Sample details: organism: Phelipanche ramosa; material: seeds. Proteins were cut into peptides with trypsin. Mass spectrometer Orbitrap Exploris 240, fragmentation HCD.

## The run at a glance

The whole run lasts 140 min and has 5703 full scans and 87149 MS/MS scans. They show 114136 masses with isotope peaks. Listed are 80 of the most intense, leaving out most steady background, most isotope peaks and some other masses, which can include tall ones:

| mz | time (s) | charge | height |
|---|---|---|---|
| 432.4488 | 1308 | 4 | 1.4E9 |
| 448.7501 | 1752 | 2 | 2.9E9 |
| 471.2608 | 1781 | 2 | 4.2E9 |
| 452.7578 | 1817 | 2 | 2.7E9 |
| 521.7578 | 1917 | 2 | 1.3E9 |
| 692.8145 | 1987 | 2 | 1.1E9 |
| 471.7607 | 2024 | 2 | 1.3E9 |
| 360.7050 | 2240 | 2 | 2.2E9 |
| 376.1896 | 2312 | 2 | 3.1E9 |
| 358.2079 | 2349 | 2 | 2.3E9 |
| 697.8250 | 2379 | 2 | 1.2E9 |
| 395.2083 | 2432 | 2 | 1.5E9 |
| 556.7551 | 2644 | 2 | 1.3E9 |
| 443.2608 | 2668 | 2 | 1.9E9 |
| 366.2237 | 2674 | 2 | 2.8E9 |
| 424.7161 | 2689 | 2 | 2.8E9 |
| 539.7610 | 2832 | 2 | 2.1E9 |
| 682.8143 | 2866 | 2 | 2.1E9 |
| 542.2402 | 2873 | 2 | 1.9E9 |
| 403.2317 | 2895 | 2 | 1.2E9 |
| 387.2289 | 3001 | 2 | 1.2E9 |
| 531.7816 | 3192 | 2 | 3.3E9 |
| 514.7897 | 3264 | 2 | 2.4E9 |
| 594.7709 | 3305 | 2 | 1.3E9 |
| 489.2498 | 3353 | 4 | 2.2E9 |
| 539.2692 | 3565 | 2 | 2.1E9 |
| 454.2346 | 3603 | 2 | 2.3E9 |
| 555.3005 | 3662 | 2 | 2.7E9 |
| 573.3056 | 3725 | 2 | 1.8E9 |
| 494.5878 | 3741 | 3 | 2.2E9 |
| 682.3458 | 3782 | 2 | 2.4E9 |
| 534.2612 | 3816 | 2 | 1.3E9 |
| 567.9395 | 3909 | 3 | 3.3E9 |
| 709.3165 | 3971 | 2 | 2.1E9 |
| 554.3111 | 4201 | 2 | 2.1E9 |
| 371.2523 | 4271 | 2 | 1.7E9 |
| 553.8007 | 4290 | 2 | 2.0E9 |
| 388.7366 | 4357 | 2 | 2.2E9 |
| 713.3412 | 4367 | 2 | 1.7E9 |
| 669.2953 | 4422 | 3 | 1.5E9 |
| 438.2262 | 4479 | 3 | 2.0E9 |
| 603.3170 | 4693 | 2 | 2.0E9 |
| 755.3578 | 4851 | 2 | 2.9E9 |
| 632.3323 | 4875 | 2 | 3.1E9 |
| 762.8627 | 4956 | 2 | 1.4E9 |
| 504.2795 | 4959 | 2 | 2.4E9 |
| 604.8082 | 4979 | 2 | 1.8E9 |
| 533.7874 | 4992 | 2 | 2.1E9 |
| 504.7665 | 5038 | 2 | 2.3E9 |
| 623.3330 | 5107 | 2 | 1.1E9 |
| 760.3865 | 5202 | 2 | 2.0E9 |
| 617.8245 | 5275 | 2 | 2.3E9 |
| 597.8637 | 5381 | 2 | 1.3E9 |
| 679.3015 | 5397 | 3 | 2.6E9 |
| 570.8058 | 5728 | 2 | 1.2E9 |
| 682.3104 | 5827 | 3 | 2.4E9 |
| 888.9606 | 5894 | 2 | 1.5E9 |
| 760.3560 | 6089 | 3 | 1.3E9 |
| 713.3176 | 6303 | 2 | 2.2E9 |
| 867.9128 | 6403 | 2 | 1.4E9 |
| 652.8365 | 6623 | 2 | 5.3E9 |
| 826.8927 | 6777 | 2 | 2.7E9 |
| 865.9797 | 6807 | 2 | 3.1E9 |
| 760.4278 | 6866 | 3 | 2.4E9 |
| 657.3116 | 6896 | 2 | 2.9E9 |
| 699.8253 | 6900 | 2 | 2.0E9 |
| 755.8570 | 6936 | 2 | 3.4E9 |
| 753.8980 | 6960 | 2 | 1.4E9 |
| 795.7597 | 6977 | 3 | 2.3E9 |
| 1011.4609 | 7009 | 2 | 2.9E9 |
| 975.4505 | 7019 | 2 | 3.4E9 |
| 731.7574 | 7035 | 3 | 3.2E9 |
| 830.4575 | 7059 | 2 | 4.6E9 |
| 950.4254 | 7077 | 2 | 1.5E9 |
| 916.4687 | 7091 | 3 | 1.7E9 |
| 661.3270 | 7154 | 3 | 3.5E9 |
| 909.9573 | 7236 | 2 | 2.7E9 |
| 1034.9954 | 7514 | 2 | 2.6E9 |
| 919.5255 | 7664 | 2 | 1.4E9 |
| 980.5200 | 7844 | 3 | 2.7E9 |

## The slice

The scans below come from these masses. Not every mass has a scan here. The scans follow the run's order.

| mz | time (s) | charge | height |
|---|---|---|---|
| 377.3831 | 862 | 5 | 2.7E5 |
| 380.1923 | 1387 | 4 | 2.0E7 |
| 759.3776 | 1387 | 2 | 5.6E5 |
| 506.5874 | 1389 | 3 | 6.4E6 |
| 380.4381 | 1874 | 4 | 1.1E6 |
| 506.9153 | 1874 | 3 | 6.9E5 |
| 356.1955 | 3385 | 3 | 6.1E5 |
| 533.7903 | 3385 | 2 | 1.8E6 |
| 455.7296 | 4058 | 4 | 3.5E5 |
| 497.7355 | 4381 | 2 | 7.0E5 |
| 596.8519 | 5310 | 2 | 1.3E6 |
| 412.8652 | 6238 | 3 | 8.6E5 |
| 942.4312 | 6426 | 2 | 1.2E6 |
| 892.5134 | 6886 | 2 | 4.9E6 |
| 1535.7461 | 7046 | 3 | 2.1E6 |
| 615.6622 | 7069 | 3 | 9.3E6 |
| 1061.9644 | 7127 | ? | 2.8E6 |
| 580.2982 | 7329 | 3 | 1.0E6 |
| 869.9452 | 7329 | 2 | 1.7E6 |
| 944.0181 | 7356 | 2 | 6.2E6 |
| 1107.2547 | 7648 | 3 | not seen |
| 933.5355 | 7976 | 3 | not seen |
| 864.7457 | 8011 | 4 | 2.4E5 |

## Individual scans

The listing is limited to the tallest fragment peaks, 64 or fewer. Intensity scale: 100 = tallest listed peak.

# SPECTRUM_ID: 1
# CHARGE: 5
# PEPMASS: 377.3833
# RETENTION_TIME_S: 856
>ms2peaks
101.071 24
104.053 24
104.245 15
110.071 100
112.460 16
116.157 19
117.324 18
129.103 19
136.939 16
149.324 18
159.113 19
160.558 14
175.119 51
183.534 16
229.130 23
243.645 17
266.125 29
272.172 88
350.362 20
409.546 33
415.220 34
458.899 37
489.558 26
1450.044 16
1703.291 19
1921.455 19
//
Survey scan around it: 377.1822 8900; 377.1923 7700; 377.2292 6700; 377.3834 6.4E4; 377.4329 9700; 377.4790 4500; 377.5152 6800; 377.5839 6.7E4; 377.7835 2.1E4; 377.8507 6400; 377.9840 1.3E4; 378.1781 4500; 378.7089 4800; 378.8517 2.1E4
Leading candidate: not identified

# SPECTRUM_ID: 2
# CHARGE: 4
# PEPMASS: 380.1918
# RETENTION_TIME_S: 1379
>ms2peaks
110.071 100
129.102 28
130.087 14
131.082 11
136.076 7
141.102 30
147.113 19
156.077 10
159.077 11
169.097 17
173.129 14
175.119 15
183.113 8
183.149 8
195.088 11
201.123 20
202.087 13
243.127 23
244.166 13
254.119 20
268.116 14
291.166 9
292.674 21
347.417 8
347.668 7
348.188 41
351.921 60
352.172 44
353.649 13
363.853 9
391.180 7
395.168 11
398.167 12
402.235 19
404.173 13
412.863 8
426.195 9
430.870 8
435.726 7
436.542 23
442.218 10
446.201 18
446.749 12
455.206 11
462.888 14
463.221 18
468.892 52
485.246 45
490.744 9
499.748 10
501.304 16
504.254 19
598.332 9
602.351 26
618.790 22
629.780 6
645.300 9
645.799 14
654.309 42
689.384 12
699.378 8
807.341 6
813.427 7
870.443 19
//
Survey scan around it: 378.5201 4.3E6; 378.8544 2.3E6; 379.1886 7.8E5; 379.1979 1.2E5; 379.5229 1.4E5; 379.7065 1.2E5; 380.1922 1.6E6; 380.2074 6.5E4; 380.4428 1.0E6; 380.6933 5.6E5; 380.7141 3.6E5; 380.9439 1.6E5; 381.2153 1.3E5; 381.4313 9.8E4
Leading candidate: LPANDHGNTLHGGSK (confidence 0.99)
Assignments:
110.071  H immonium
351.921  y14^4+
468.892  y14^3+
485.246  y5
352.172  y14^4+ isotope
654.309  y13^2+
348.188  y4
141.102  int. PA-CO
129.102  y1-H2O
436.542  y13^3+
243.127  y5^2+
618.790  y12^2+
870.443  y9
504.254  y10^2+
147.113  y1
169.097  int. PA
645.799  y13-NH3^2+
130.087  y1-NH3
398.167  int. PAND
195.088  int. HG
291.166  y3
598.332  y6
645.300  y13-H2O^2+
412.863  y12^3+
699.378  y7
183.149  a2
813.427  y8
435.726  y9^2+

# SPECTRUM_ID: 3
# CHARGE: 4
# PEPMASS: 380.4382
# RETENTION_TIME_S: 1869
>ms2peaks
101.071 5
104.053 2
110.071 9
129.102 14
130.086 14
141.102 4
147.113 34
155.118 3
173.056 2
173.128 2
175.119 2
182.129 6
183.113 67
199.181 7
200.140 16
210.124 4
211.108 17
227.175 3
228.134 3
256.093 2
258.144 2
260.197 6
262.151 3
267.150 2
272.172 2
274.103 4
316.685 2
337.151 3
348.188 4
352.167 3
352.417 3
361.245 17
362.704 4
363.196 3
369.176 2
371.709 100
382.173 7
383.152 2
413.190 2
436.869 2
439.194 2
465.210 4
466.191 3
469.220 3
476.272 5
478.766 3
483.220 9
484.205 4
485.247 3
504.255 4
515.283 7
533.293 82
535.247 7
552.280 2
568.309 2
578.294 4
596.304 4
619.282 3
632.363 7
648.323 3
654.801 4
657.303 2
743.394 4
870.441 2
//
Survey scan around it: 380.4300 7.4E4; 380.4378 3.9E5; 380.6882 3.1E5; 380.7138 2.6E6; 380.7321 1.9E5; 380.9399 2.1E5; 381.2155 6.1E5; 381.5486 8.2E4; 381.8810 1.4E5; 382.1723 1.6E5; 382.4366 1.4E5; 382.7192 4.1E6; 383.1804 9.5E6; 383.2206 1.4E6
Relative to scan 2, this peptide measures about 0.99 Da heavier. Shared peaks include scan 2's y1, y4, y5, y9 and y10^2+. Shifted by that mass, divided by the ion's charge: scan 2's y12^2+ to 619.282, y12^3+ to 413.190, y13^2+ to 654.801, y13^3+ to 436.869, y14^3+ to 469.220.
Leading candidate: LPAN[Deamidated]DHGNTLHGGSK (confidence 0.85)
Assignments:
147.113  y1
130.086  y1-NH3
129.102  y1-H2O
110.071  H immonium
654.801  y13^2+
348.188  y4
504.255  y10^2+
352.417  y14^4+ isotope
469.220  y14^3+
352.167  y14^4+
485.247  y5
619.282  y12^2+
413.190  y12^3+
870.441  y9
436.869  y13^3+

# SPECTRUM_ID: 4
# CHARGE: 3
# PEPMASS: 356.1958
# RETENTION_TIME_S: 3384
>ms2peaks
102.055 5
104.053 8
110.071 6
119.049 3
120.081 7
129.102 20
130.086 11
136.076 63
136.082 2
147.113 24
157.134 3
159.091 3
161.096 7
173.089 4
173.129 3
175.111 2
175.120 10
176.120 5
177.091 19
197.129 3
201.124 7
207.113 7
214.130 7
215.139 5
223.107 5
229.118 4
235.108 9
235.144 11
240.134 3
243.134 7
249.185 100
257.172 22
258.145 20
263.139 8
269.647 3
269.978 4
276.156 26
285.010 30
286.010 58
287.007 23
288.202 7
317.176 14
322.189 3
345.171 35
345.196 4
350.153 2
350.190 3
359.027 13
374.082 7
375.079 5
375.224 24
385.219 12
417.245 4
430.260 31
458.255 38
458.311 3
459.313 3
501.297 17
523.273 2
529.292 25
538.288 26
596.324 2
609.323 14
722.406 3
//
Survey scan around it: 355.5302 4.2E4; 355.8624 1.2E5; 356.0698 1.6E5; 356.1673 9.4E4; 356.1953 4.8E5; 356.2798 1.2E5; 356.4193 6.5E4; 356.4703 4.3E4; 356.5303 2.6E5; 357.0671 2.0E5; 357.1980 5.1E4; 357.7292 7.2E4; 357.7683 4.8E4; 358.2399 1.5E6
Leading candidate: RGMLAYVEK (confidence 0.99)
Assignments:
136.076  Y immonium
458.255  b4
345.171  b3
430.260  a4
538.288  y4
276.156  y2
529.292  b5
147.113  y1
375.224  y3
258.145  y2-H2O
129.102  y1-H2O
501.297  a5
317.176  a3
609.323  y5
235.144  int. YV-CO
130.086  y1-NH3
235.108  int. AY
263.139  int. YV
104.053  M immonium
207.113  int. AY-CO
201.124  int. VE-CO
214.130  b2
102.055  E immonium
229.118  int. VE
173.089  b3^2+
269.647  y4^2+
350.190  parent-H2O^3+
722.406  y6

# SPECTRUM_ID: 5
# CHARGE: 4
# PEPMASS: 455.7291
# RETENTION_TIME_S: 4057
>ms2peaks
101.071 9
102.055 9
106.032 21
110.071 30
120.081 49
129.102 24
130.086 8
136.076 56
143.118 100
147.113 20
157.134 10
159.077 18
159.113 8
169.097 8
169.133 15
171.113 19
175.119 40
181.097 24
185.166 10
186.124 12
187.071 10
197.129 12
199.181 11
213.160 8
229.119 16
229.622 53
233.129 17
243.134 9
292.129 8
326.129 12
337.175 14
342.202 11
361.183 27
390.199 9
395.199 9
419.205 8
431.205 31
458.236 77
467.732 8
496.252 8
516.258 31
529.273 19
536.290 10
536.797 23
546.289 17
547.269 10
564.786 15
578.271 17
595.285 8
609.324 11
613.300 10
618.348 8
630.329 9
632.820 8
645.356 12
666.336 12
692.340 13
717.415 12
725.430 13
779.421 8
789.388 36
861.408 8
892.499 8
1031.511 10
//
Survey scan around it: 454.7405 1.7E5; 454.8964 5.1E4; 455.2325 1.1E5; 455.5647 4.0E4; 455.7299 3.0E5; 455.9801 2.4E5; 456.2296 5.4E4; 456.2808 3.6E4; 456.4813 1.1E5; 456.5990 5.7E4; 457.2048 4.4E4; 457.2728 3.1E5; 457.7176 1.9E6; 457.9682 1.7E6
Leading candidate: GLGMHVIAHDPYAPADR (confidence 0.99)
Assignments:
143.118  a2
458.236  y4
136.076  Y immonium
229.622  y4^2+
175.119  y1
789.388  y7
516.258  b10^2+
110.071  H immonium
361.183  y3
181.097  y3^2+
529.273  y5
171.113  b2
159.077  int. AD-CO
564.786  b11^2+
692.340  y6
326.129  int. GMH
613.300  y11^2+
185.166  int. VI-CO
1031.511  b10
187.071  int. AD
395.199  y7^2+
213.160  int. VI
169.097  int. AP
779.421  b8

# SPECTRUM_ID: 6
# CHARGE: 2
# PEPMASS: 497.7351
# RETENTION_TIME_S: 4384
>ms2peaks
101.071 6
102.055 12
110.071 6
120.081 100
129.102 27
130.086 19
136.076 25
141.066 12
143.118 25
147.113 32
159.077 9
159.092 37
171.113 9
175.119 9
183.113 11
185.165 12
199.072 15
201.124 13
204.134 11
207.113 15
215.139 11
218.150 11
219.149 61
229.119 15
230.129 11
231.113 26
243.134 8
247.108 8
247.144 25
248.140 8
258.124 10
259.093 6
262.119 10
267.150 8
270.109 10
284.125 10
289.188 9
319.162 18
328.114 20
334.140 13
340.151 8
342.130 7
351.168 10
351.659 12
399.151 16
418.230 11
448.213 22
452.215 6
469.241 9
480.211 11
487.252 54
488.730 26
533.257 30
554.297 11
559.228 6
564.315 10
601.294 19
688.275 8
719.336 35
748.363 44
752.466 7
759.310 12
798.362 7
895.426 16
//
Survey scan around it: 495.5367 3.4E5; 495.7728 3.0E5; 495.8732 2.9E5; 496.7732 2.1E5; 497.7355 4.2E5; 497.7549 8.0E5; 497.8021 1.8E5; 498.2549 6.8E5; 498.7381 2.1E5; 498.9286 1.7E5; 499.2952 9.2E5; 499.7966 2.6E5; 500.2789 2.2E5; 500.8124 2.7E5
Leading candidate: QFWDEAAK (confidence 0.99)
Assignments:
120.081  F immonium
159.092  W immonium
719.336  y6
147.113  y1
533.257  y5
129.102  y1-H2O
488.730  parent-H2O^2+
130.086  y1-NH3
201.124  y2-NH3
759.310  b6-H2O
351.659  y6-NH3^2+
102.055  E immonium
218.150  y2
418.230  y4
351.168  y6-H2O^2+
258.124  b2-H2O
289.188  y3
248.140  a2
688.275  b5-H2O
559.228  b4-H2O
101.071  a1

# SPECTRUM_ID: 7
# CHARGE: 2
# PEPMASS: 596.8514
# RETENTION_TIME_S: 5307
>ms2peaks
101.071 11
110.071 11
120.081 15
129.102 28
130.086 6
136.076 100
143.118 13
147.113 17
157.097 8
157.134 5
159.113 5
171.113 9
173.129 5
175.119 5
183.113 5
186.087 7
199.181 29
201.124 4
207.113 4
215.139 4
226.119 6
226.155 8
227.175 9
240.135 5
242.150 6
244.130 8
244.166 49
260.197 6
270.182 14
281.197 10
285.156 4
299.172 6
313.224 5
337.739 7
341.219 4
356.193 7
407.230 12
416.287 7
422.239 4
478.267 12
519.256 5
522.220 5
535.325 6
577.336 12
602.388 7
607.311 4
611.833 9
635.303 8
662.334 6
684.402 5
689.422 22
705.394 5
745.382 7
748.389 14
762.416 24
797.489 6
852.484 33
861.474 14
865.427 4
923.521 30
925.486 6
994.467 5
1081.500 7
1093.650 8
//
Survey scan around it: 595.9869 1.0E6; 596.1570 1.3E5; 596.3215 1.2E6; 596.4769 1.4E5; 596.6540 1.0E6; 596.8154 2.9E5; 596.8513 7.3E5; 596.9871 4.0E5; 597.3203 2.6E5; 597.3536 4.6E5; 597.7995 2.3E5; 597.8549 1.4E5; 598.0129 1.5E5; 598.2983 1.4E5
Leading candidate: VGLAYSSVGVLK (confidence 0.99)
Assignments:
136.076  Y immonium
852.484  y8
923.521  y9
129.102  a2
689.422  y7
147.113  y1
270.182  b3
157.097  b2
244.130  int. SVG
416.287  y4
602.388  y6
130.086  y1-NH3
226.119  int. SVG-H2O
242.150  int. GLA
260.197  y2
313.224  a4
341.219  b4
Another precursor seems to contribute: LIDKYDLYGQVAYPK, charge 3, m/z 595.99; its peaks: b2 227.175, y2 244.166, y3 407.230, y4 478.267, y5 577.336, y6 705.394, b6 748.389, y7 762.416, b7 861.474

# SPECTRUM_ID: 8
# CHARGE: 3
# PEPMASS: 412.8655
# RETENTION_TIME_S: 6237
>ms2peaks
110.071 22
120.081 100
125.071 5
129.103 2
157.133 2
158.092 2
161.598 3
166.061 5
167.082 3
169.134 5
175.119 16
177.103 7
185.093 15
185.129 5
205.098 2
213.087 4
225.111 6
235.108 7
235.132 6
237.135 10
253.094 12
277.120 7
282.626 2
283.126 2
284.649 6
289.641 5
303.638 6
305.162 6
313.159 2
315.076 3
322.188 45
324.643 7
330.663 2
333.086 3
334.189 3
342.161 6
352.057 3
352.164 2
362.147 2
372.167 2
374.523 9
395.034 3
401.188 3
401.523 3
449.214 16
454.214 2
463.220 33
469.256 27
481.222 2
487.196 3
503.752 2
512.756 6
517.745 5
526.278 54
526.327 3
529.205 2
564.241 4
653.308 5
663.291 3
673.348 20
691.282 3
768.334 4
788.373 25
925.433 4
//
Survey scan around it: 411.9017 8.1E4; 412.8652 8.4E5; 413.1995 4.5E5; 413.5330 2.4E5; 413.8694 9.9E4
Leading candidate: DPVHDFGFFR (confidence 0.99)
Assignments:
120.081  F immonium
526.278  y4
322.188  y2
463.220  y7^2+
469.256  y3
788.373  y6
110.071  H immonium
673.348  y5
175.119  y1
449.214  b4
185.093  a2
253.094  int. HD
237.135  int. VH
374.523  y9^3+
177.103  int. FG-CO
235.132  y3^2+
225.111  b4^2+
305.162  y2-NH3
512.756  y8^2+
653.308  int. PVHDFG
768.334  b7
925.433  y7
564.241  b5
213.087  b2
334.189  int. PVH
161.598  y2^2+
352.164  int. VHD
454.214  y7-H2O^2+
503.752  y8-H2O^2+
205.098  int. FG
282.626  b5^2+
158.092  y1-NH3

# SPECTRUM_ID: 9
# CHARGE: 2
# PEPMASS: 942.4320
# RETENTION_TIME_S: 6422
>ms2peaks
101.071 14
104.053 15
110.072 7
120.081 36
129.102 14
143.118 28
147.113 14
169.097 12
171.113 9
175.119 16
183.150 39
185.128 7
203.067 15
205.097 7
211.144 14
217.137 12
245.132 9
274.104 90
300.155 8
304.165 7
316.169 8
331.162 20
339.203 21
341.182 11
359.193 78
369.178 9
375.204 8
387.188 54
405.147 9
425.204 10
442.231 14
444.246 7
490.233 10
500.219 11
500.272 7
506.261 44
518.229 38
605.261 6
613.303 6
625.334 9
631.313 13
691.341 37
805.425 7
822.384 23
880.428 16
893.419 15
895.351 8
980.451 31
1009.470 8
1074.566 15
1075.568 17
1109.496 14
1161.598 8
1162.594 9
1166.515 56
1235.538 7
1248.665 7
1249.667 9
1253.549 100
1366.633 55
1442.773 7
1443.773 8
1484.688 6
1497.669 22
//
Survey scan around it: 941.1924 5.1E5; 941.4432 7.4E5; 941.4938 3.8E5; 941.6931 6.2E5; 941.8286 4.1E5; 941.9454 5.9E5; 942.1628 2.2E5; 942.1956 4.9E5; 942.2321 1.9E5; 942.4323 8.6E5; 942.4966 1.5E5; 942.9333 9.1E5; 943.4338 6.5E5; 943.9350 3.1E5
Leading candidate: SDALMLSGESAMGQFPDK (confidence 0.99)
Assignments:
1253.549  y12
274.104  b3
359.193  y3
1166.515  y11
1366.633  y13
387.188  b4
506.261  y4
518.229  b5
691.341  y6
120.081  F immonium
980.451  y9
822.384  y7
1497.669  y14
893.419  y8
203.067  b2
104.053  M immonium
101.071  Q immonium
129.102  y1-H2O
1109.496  y10
147.113  y1
631.313  b6
217.137  int. LM-CO
500.219  b5-H2O
341.182  y3-H2O
490.233  a5
369.178  b4-H2O
245.132  int. LM
316.169  int. ALM
300.155  int. DAL
185.128  int. AL
1235.538  y12-H2O
613.303  b6-H2O

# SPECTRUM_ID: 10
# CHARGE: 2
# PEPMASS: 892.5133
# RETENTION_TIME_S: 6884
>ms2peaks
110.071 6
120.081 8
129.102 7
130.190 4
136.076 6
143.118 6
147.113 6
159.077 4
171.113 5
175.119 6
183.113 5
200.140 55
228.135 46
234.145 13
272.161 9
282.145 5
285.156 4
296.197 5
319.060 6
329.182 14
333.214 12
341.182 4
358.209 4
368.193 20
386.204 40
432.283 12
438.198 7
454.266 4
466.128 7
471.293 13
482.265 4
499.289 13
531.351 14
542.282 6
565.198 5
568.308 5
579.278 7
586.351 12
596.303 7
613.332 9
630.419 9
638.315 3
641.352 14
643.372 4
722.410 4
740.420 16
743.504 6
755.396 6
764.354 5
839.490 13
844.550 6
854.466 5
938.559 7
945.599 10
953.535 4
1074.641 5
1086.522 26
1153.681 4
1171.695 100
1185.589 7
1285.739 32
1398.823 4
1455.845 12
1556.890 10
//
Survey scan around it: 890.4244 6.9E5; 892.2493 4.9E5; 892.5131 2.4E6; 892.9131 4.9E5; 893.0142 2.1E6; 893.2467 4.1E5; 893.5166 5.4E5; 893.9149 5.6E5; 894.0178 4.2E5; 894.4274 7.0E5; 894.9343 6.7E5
Leading candidate: NITGLNPETTLVVVVSK (confidence 0.99)
Assignments:
1171.695  y11
200.140  a2
228.135  b2
386.204  b4
1285.739  y12
368.193  b4-H2O
531.351  y5
329.182  b3
641.352  int. PETTLV
234.145  y2
471.293  a5
499.289  b5
333.214  y3
432.283  y4
1455.845  y14
586.351  y11^2+
1556.890  y15
945.599  y9
272.161  int. ITG
630.419  y6
613.332  b6
596.303  b6-NH3
129.102  y1-H2O
542.282  int. PETTL
844.550  y8
143.118  int. GL-CO
147.113  y1
743.504  y7
171.113  int. GL
1074.641  y10
285.156  int. GLN
482.265  b5-NH3
159.077  int. TG
1153.681  y11-H2O
643.372  y12^2+
1398.823  y13
358.209  a4

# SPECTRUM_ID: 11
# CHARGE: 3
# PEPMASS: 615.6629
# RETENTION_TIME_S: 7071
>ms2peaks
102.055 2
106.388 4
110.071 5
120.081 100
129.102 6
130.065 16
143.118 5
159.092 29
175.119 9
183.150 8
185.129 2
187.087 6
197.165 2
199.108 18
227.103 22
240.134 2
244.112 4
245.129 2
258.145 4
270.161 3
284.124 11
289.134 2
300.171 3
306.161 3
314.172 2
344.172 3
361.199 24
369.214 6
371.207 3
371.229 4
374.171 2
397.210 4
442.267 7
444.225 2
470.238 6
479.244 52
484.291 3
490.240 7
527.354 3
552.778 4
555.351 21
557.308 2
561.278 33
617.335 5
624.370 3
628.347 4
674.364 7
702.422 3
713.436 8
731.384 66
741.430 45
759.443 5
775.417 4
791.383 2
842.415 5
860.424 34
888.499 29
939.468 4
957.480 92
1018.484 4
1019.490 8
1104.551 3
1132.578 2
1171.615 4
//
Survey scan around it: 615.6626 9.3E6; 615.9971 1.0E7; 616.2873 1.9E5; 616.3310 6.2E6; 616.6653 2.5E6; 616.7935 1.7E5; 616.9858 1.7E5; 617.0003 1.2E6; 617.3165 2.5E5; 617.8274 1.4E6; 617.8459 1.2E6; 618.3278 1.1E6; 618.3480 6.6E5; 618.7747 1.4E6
Leading candidate: KEIALWFPEGLAEWR (confidence 0.50); alternatively KEIALWFPEGIAEWR (confidence 0.50)
The I/L forms fit the peaks equally well.
Assignments (top candidate):
120.081  F immonium
957.480  y8
731.384  y6
479.244  y8^2+
741.430  b6
860.424  y7
561.278  y4
159.092  W immonium
888.499  b7
361.199  y2
227.103  int. PE
555.351  b5
199.108  int. PE-CO
284.124  int. PEG
175.119  y1
713.436  a6
674.364  y5
442.267  b4
490.240  y3
470.238  y8-H2O^2+
842.415  y7-H2O
552.778  y9^2+
1171.615  b10
397.210  int. PEGL
371.229  b3
258.145  b2
939.468  y8-H2O
344.172  y2-NH3
300.171  int. LW
1104.551  y9
484.291  int. IALW
527.354  a5
371.207  int. ALW
185.129  int. IA
102.055  E immonium
314.172  int. EIA
240.134  b2-H2O
245.129  int. FP
374.171  int. FPE

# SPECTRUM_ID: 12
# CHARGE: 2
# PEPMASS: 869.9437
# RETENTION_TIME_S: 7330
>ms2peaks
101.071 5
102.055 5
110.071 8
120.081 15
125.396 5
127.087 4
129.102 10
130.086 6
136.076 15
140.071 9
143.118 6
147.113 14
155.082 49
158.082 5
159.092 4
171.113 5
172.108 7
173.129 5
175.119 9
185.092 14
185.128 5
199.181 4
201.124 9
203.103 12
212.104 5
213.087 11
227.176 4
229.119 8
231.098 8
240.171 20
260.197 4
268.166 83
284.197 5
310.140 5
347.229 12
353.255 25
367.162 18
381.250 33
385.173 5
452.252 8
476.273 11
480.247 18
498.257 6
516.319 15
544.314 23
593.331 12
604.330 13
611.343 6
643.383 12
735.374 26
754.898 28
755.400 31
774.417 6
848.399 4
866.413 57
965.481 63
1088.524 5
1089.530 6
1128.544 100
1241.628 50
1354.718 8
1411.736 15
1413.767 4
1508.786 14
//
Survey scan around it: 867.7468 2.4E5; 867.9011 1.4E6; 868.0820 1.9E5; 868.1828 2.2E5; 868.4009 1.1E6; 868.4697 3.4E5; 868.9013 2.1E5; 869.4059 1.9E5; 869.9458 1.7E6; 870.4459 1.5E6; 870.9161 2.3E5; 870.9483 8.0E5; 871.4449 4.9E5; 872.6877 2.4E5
Leading candidate: ETPGLLFVM[Oxidation]MQESLK (confidence 0.98)
Assignments:
1128.544  y9
268.166  int. PGL
1241.628  y10
155.082  int. PG
381.250  int. PGLL
755.400  y13^2+ isotope
754.898  y13^2+
735.374  y6
367.162  b4-H2O
480.247  b5-H2O
120.081  F immonium
1411.736  y12
147.113  y1
1508.786  y13
604.330  y5
203.103  a2
593.331  b6-H2O
347.229  y3
476.273  y4
213.087  b2-H2O
129.102  y1-H2O
201.124  int. SL
231.098  b2
1354.718  y11
498.257  b5
130.086  y1-NH3
611.343  b6
143.118  int. GL-CO
310.140  b3-H2O
284.197  int. GLL
385.173  b4
102.055  a1
173.129  int. SL-CO
101.071  Q immonium
171.113  int. GL
199.181  int. LL-CO
260.197  y2
127.087  int. PG-CO
227.176  int. LL

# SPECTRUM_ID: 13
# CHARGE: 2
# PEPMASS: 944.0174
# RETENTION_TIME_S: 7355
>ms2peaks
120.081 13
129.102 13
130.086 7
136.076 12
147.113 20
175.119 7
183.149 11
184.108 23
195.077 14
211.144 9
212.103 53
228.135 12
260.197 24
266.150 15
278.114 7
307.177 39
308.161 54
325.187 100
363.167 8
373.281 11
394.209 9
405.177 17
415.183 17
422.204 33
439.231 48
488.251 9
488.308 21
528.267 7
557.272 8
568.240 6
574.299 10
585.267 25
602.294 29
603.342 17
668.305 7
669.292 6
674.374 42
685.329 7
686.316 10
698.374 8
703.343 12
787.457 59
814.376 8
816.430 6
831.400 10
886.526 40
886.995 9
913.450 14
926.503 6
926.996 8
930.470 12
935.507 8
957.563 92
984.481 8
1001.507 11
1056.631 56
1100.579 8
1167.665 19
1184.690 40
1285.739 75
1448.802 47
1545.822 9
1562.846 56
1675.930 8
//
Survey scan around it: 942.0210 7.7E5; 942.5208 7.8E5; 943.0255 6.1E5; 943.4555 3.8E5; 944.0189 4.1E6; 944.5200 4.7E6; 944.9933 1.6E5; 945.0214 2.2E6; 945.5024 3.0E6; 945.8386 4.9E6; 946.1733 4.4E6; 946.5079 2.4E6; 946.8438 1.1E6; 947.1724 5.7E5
Leading candidate: no reliable match

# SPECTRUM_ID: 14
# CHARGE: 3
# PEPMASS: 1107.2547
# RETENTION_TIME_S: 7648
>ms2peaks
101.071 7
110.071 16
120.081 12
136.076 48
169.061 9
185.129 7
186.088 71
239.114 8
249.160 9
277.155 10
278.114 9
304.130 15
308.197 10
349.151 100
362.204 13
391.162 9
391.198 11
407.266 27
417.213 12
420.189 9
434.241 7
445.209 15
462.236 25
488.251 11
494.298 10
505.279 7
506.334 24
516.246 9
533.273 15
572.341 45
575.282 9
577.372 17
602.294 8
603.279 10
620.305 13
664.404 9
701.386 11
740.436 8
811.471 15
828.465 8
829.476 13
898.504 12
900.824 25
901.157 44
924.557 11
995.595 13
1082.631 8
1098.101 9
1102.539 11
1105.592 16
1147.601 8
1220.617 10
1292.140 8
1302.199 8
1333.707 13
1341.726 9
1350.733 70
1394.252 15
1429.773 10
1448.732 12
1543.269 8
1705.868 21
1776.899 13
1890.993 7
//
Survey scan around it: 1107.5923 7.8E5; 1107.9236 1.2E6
Leading candidate: ANYLASPPLVVAYALAGTVDIDFEKDP[Oxidation]IGVGK (confidence 0.35)
Assignments:
349.151  b3
186.088  b2
1350.733  y26^2+
136.076  Y immonium
407.266  int. PPLV
462.236  b4
506.334  int. PPLVV
1705.868  y16
577.372  int. PPLVVA
1105.592  y10
811.471  y8-H2O
445.209  b4-NH3
533.273  b5
1394.252  y27^2+
1776.899  y17
829.476  y8
1333.707  y12
620.305  b6
120.081  F immonium
1448.732  y13
391.198  int. NYL
701.386  y7
277.155  int. YL
308.197  int. PPL
603.279  b6-NH3
1429.773  y28^2+
1220.617  y11
169.061  b2-NH3
249.160  int. YL-CO
278.114  int. NY
1341.726  b13-H2O
516.246  b5-NH3
602.294  b6-H2O
1147.601  y22^2+
1302.199  y25^2+
434.241  a4
505.279  a5
185.129  int. LA

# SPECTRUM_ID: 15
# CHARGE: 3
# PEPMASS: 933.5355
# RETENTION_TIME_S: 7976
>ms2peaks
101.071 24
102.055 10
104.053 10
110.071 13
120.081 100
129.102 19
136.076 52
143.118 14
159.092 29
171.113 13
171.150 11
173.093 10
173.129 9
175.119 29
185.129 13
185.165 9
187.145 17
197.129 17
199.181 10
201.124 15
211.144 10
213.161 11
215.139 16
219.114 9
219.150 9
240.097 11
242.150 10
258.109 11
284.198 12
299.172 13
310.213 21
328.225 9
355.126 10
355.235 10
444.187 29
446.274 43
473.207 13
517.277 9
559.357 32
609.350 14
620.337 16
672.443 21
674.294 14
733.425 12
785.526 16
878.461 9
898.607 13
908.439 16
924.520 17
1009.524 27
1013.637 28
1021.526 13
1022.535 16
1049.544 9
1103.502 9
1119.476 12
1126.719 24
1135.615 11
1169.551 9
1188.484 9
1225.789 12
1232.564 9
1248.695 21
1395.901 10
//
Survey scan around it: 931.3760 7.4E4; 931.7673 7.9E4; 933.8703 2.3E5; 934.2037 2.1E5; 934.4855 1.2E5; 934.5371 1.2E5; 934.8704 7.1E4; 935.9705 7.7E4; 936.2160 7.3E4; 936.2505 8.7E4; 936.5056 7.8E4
Leading candidate: GLQFASFVVQYYGLVLDLLLLGLTR (confidence 0.99)
Assignments:
120.081  F immonium
136.076  Y immonium
446.274  y4
559.357  y5
175.119  y1
1013.637  y9
101.071  Q immonium
1126.719  y10
672.443  y6
785.526  y7
143.118  a2
171.113  b2
898.607  y8
299.172  b3
284.198  int. LLG
1225.789  y11
1395.901  y13
517.277  b5

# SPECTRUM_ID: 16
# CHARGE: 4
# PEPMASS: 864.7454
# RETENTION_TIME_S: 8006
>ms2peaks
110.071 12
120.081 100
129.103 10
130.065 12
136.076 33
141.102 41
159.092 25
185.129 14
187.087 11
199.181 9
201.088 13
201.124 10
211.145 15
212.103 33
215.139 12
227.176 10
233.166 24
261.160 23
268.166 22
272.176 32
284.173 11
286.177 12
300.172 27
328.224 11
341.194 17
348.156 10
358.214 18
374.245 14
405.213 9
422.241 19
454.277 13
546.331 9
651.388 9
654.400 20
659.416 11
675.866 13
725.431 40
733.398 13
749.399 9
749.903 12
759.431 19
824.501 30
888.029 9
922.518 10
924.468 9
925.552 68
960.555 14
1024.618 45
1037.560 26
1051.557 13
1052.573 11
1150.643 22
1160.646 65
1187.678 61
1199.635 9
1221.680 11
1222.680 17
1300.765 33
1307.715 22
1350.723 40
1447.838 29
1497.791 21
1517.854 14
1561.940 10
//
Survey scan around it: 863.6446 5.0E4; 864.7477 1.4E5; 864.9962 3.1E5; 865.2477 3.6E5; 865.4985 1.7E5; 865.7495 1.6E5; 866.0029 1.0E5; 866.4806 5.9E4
Leading candidate: LWSFYRAIIAEFIATLLFLYVTVATVIGHK (confidence 0.99)
Assignments:
120.081  F immonium
925.552  y9
1187.678  y11
1024.618  y10
1350.723  b11
725.431  y7
136.076  Y immonium
1300.765  y12
272.176  a2
824.501  y8
1447.838  y13
300.172  b2
1037.560  b8
159.092  W immonium
233.166  int. FI-CO
261.160  int. FI
1150.643  b9
268.166  int. IAT-H2O
1497.791  b12
654.400  y6
341.194  y3
1222.680  b10 isotope
374.245  int. LLF
185.129  int. AI
454.277  y4
201.088  int. AE
675.866  b11^2+
215.139  int. TL
286.177  int. IAT
749.903  b12^2+ isotope
110.071  H immonium
1221.680  b10
328.224  int. TLL
284.173  y2
348.156  int. AEF
227.176  int. II
201.124  int. VT
129.103  y1-H2O
888.029  y16^2+
199.181  int. II-CO
749.399  b12^2+
924.468  b7

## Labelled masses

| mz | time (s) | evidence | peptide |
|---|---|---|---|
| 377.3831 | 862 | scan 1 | unknown |
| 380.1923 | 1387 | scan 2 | LPANDHGNTLHGGSK |
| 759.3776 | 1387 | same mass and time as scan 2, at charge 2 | LPANDHGNTLHGGSK |
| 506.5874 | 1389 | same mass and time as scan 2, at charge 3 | LPANDHGNTLHGGSK |
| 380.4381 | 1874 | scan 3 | LPAN[Deamidated]DHGNTLHGGSK |
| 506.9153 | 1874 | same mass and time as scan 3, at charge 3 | LPAN[Deamidated]DHGNTLHGGSK |
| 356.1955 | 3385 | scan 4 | RGMLAYVEK |
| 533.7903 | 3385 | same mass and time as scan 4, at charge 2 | RGMLAYVEK |
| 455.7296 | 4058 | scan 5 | GLGMHVIAHDPYAPADR |
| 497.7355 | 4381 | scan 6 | QFWDEAAK |
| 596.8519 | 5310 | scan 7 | VGLAYSSVGVLK |
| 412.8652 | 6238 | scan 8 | DPVHDFGFFR |
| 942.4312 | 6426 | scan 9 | SDALMLSGESAMGQFPDK |
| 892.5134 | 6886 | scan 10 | NITGLNPETTLVVVVSK |
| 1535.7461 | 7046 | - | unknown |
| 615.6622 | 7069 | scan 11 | KEIALWFPEGLAEWR (I or L uncertain) |
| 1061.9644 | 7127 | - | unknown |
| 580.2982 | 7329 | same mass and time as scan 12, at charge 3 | ETPGLLFVM[Oxidation]MQESLK |
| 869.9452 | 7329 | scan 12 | ETPGLLFVM[Oxidation]MQESLK |
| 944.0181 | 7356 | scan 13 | unknown |
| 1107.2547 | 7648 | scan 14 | ANYLASPPLVVAYALAGTVDIDFEKDP[Oxidation]IGVGK (only a guess) |
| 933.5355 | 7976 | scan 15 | GLQFASFVVQYYGLVLDLLLLGLTR |
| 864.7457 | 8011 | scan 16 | LWSFYRAIIAEFIATLLFLYVTVATVIGHK |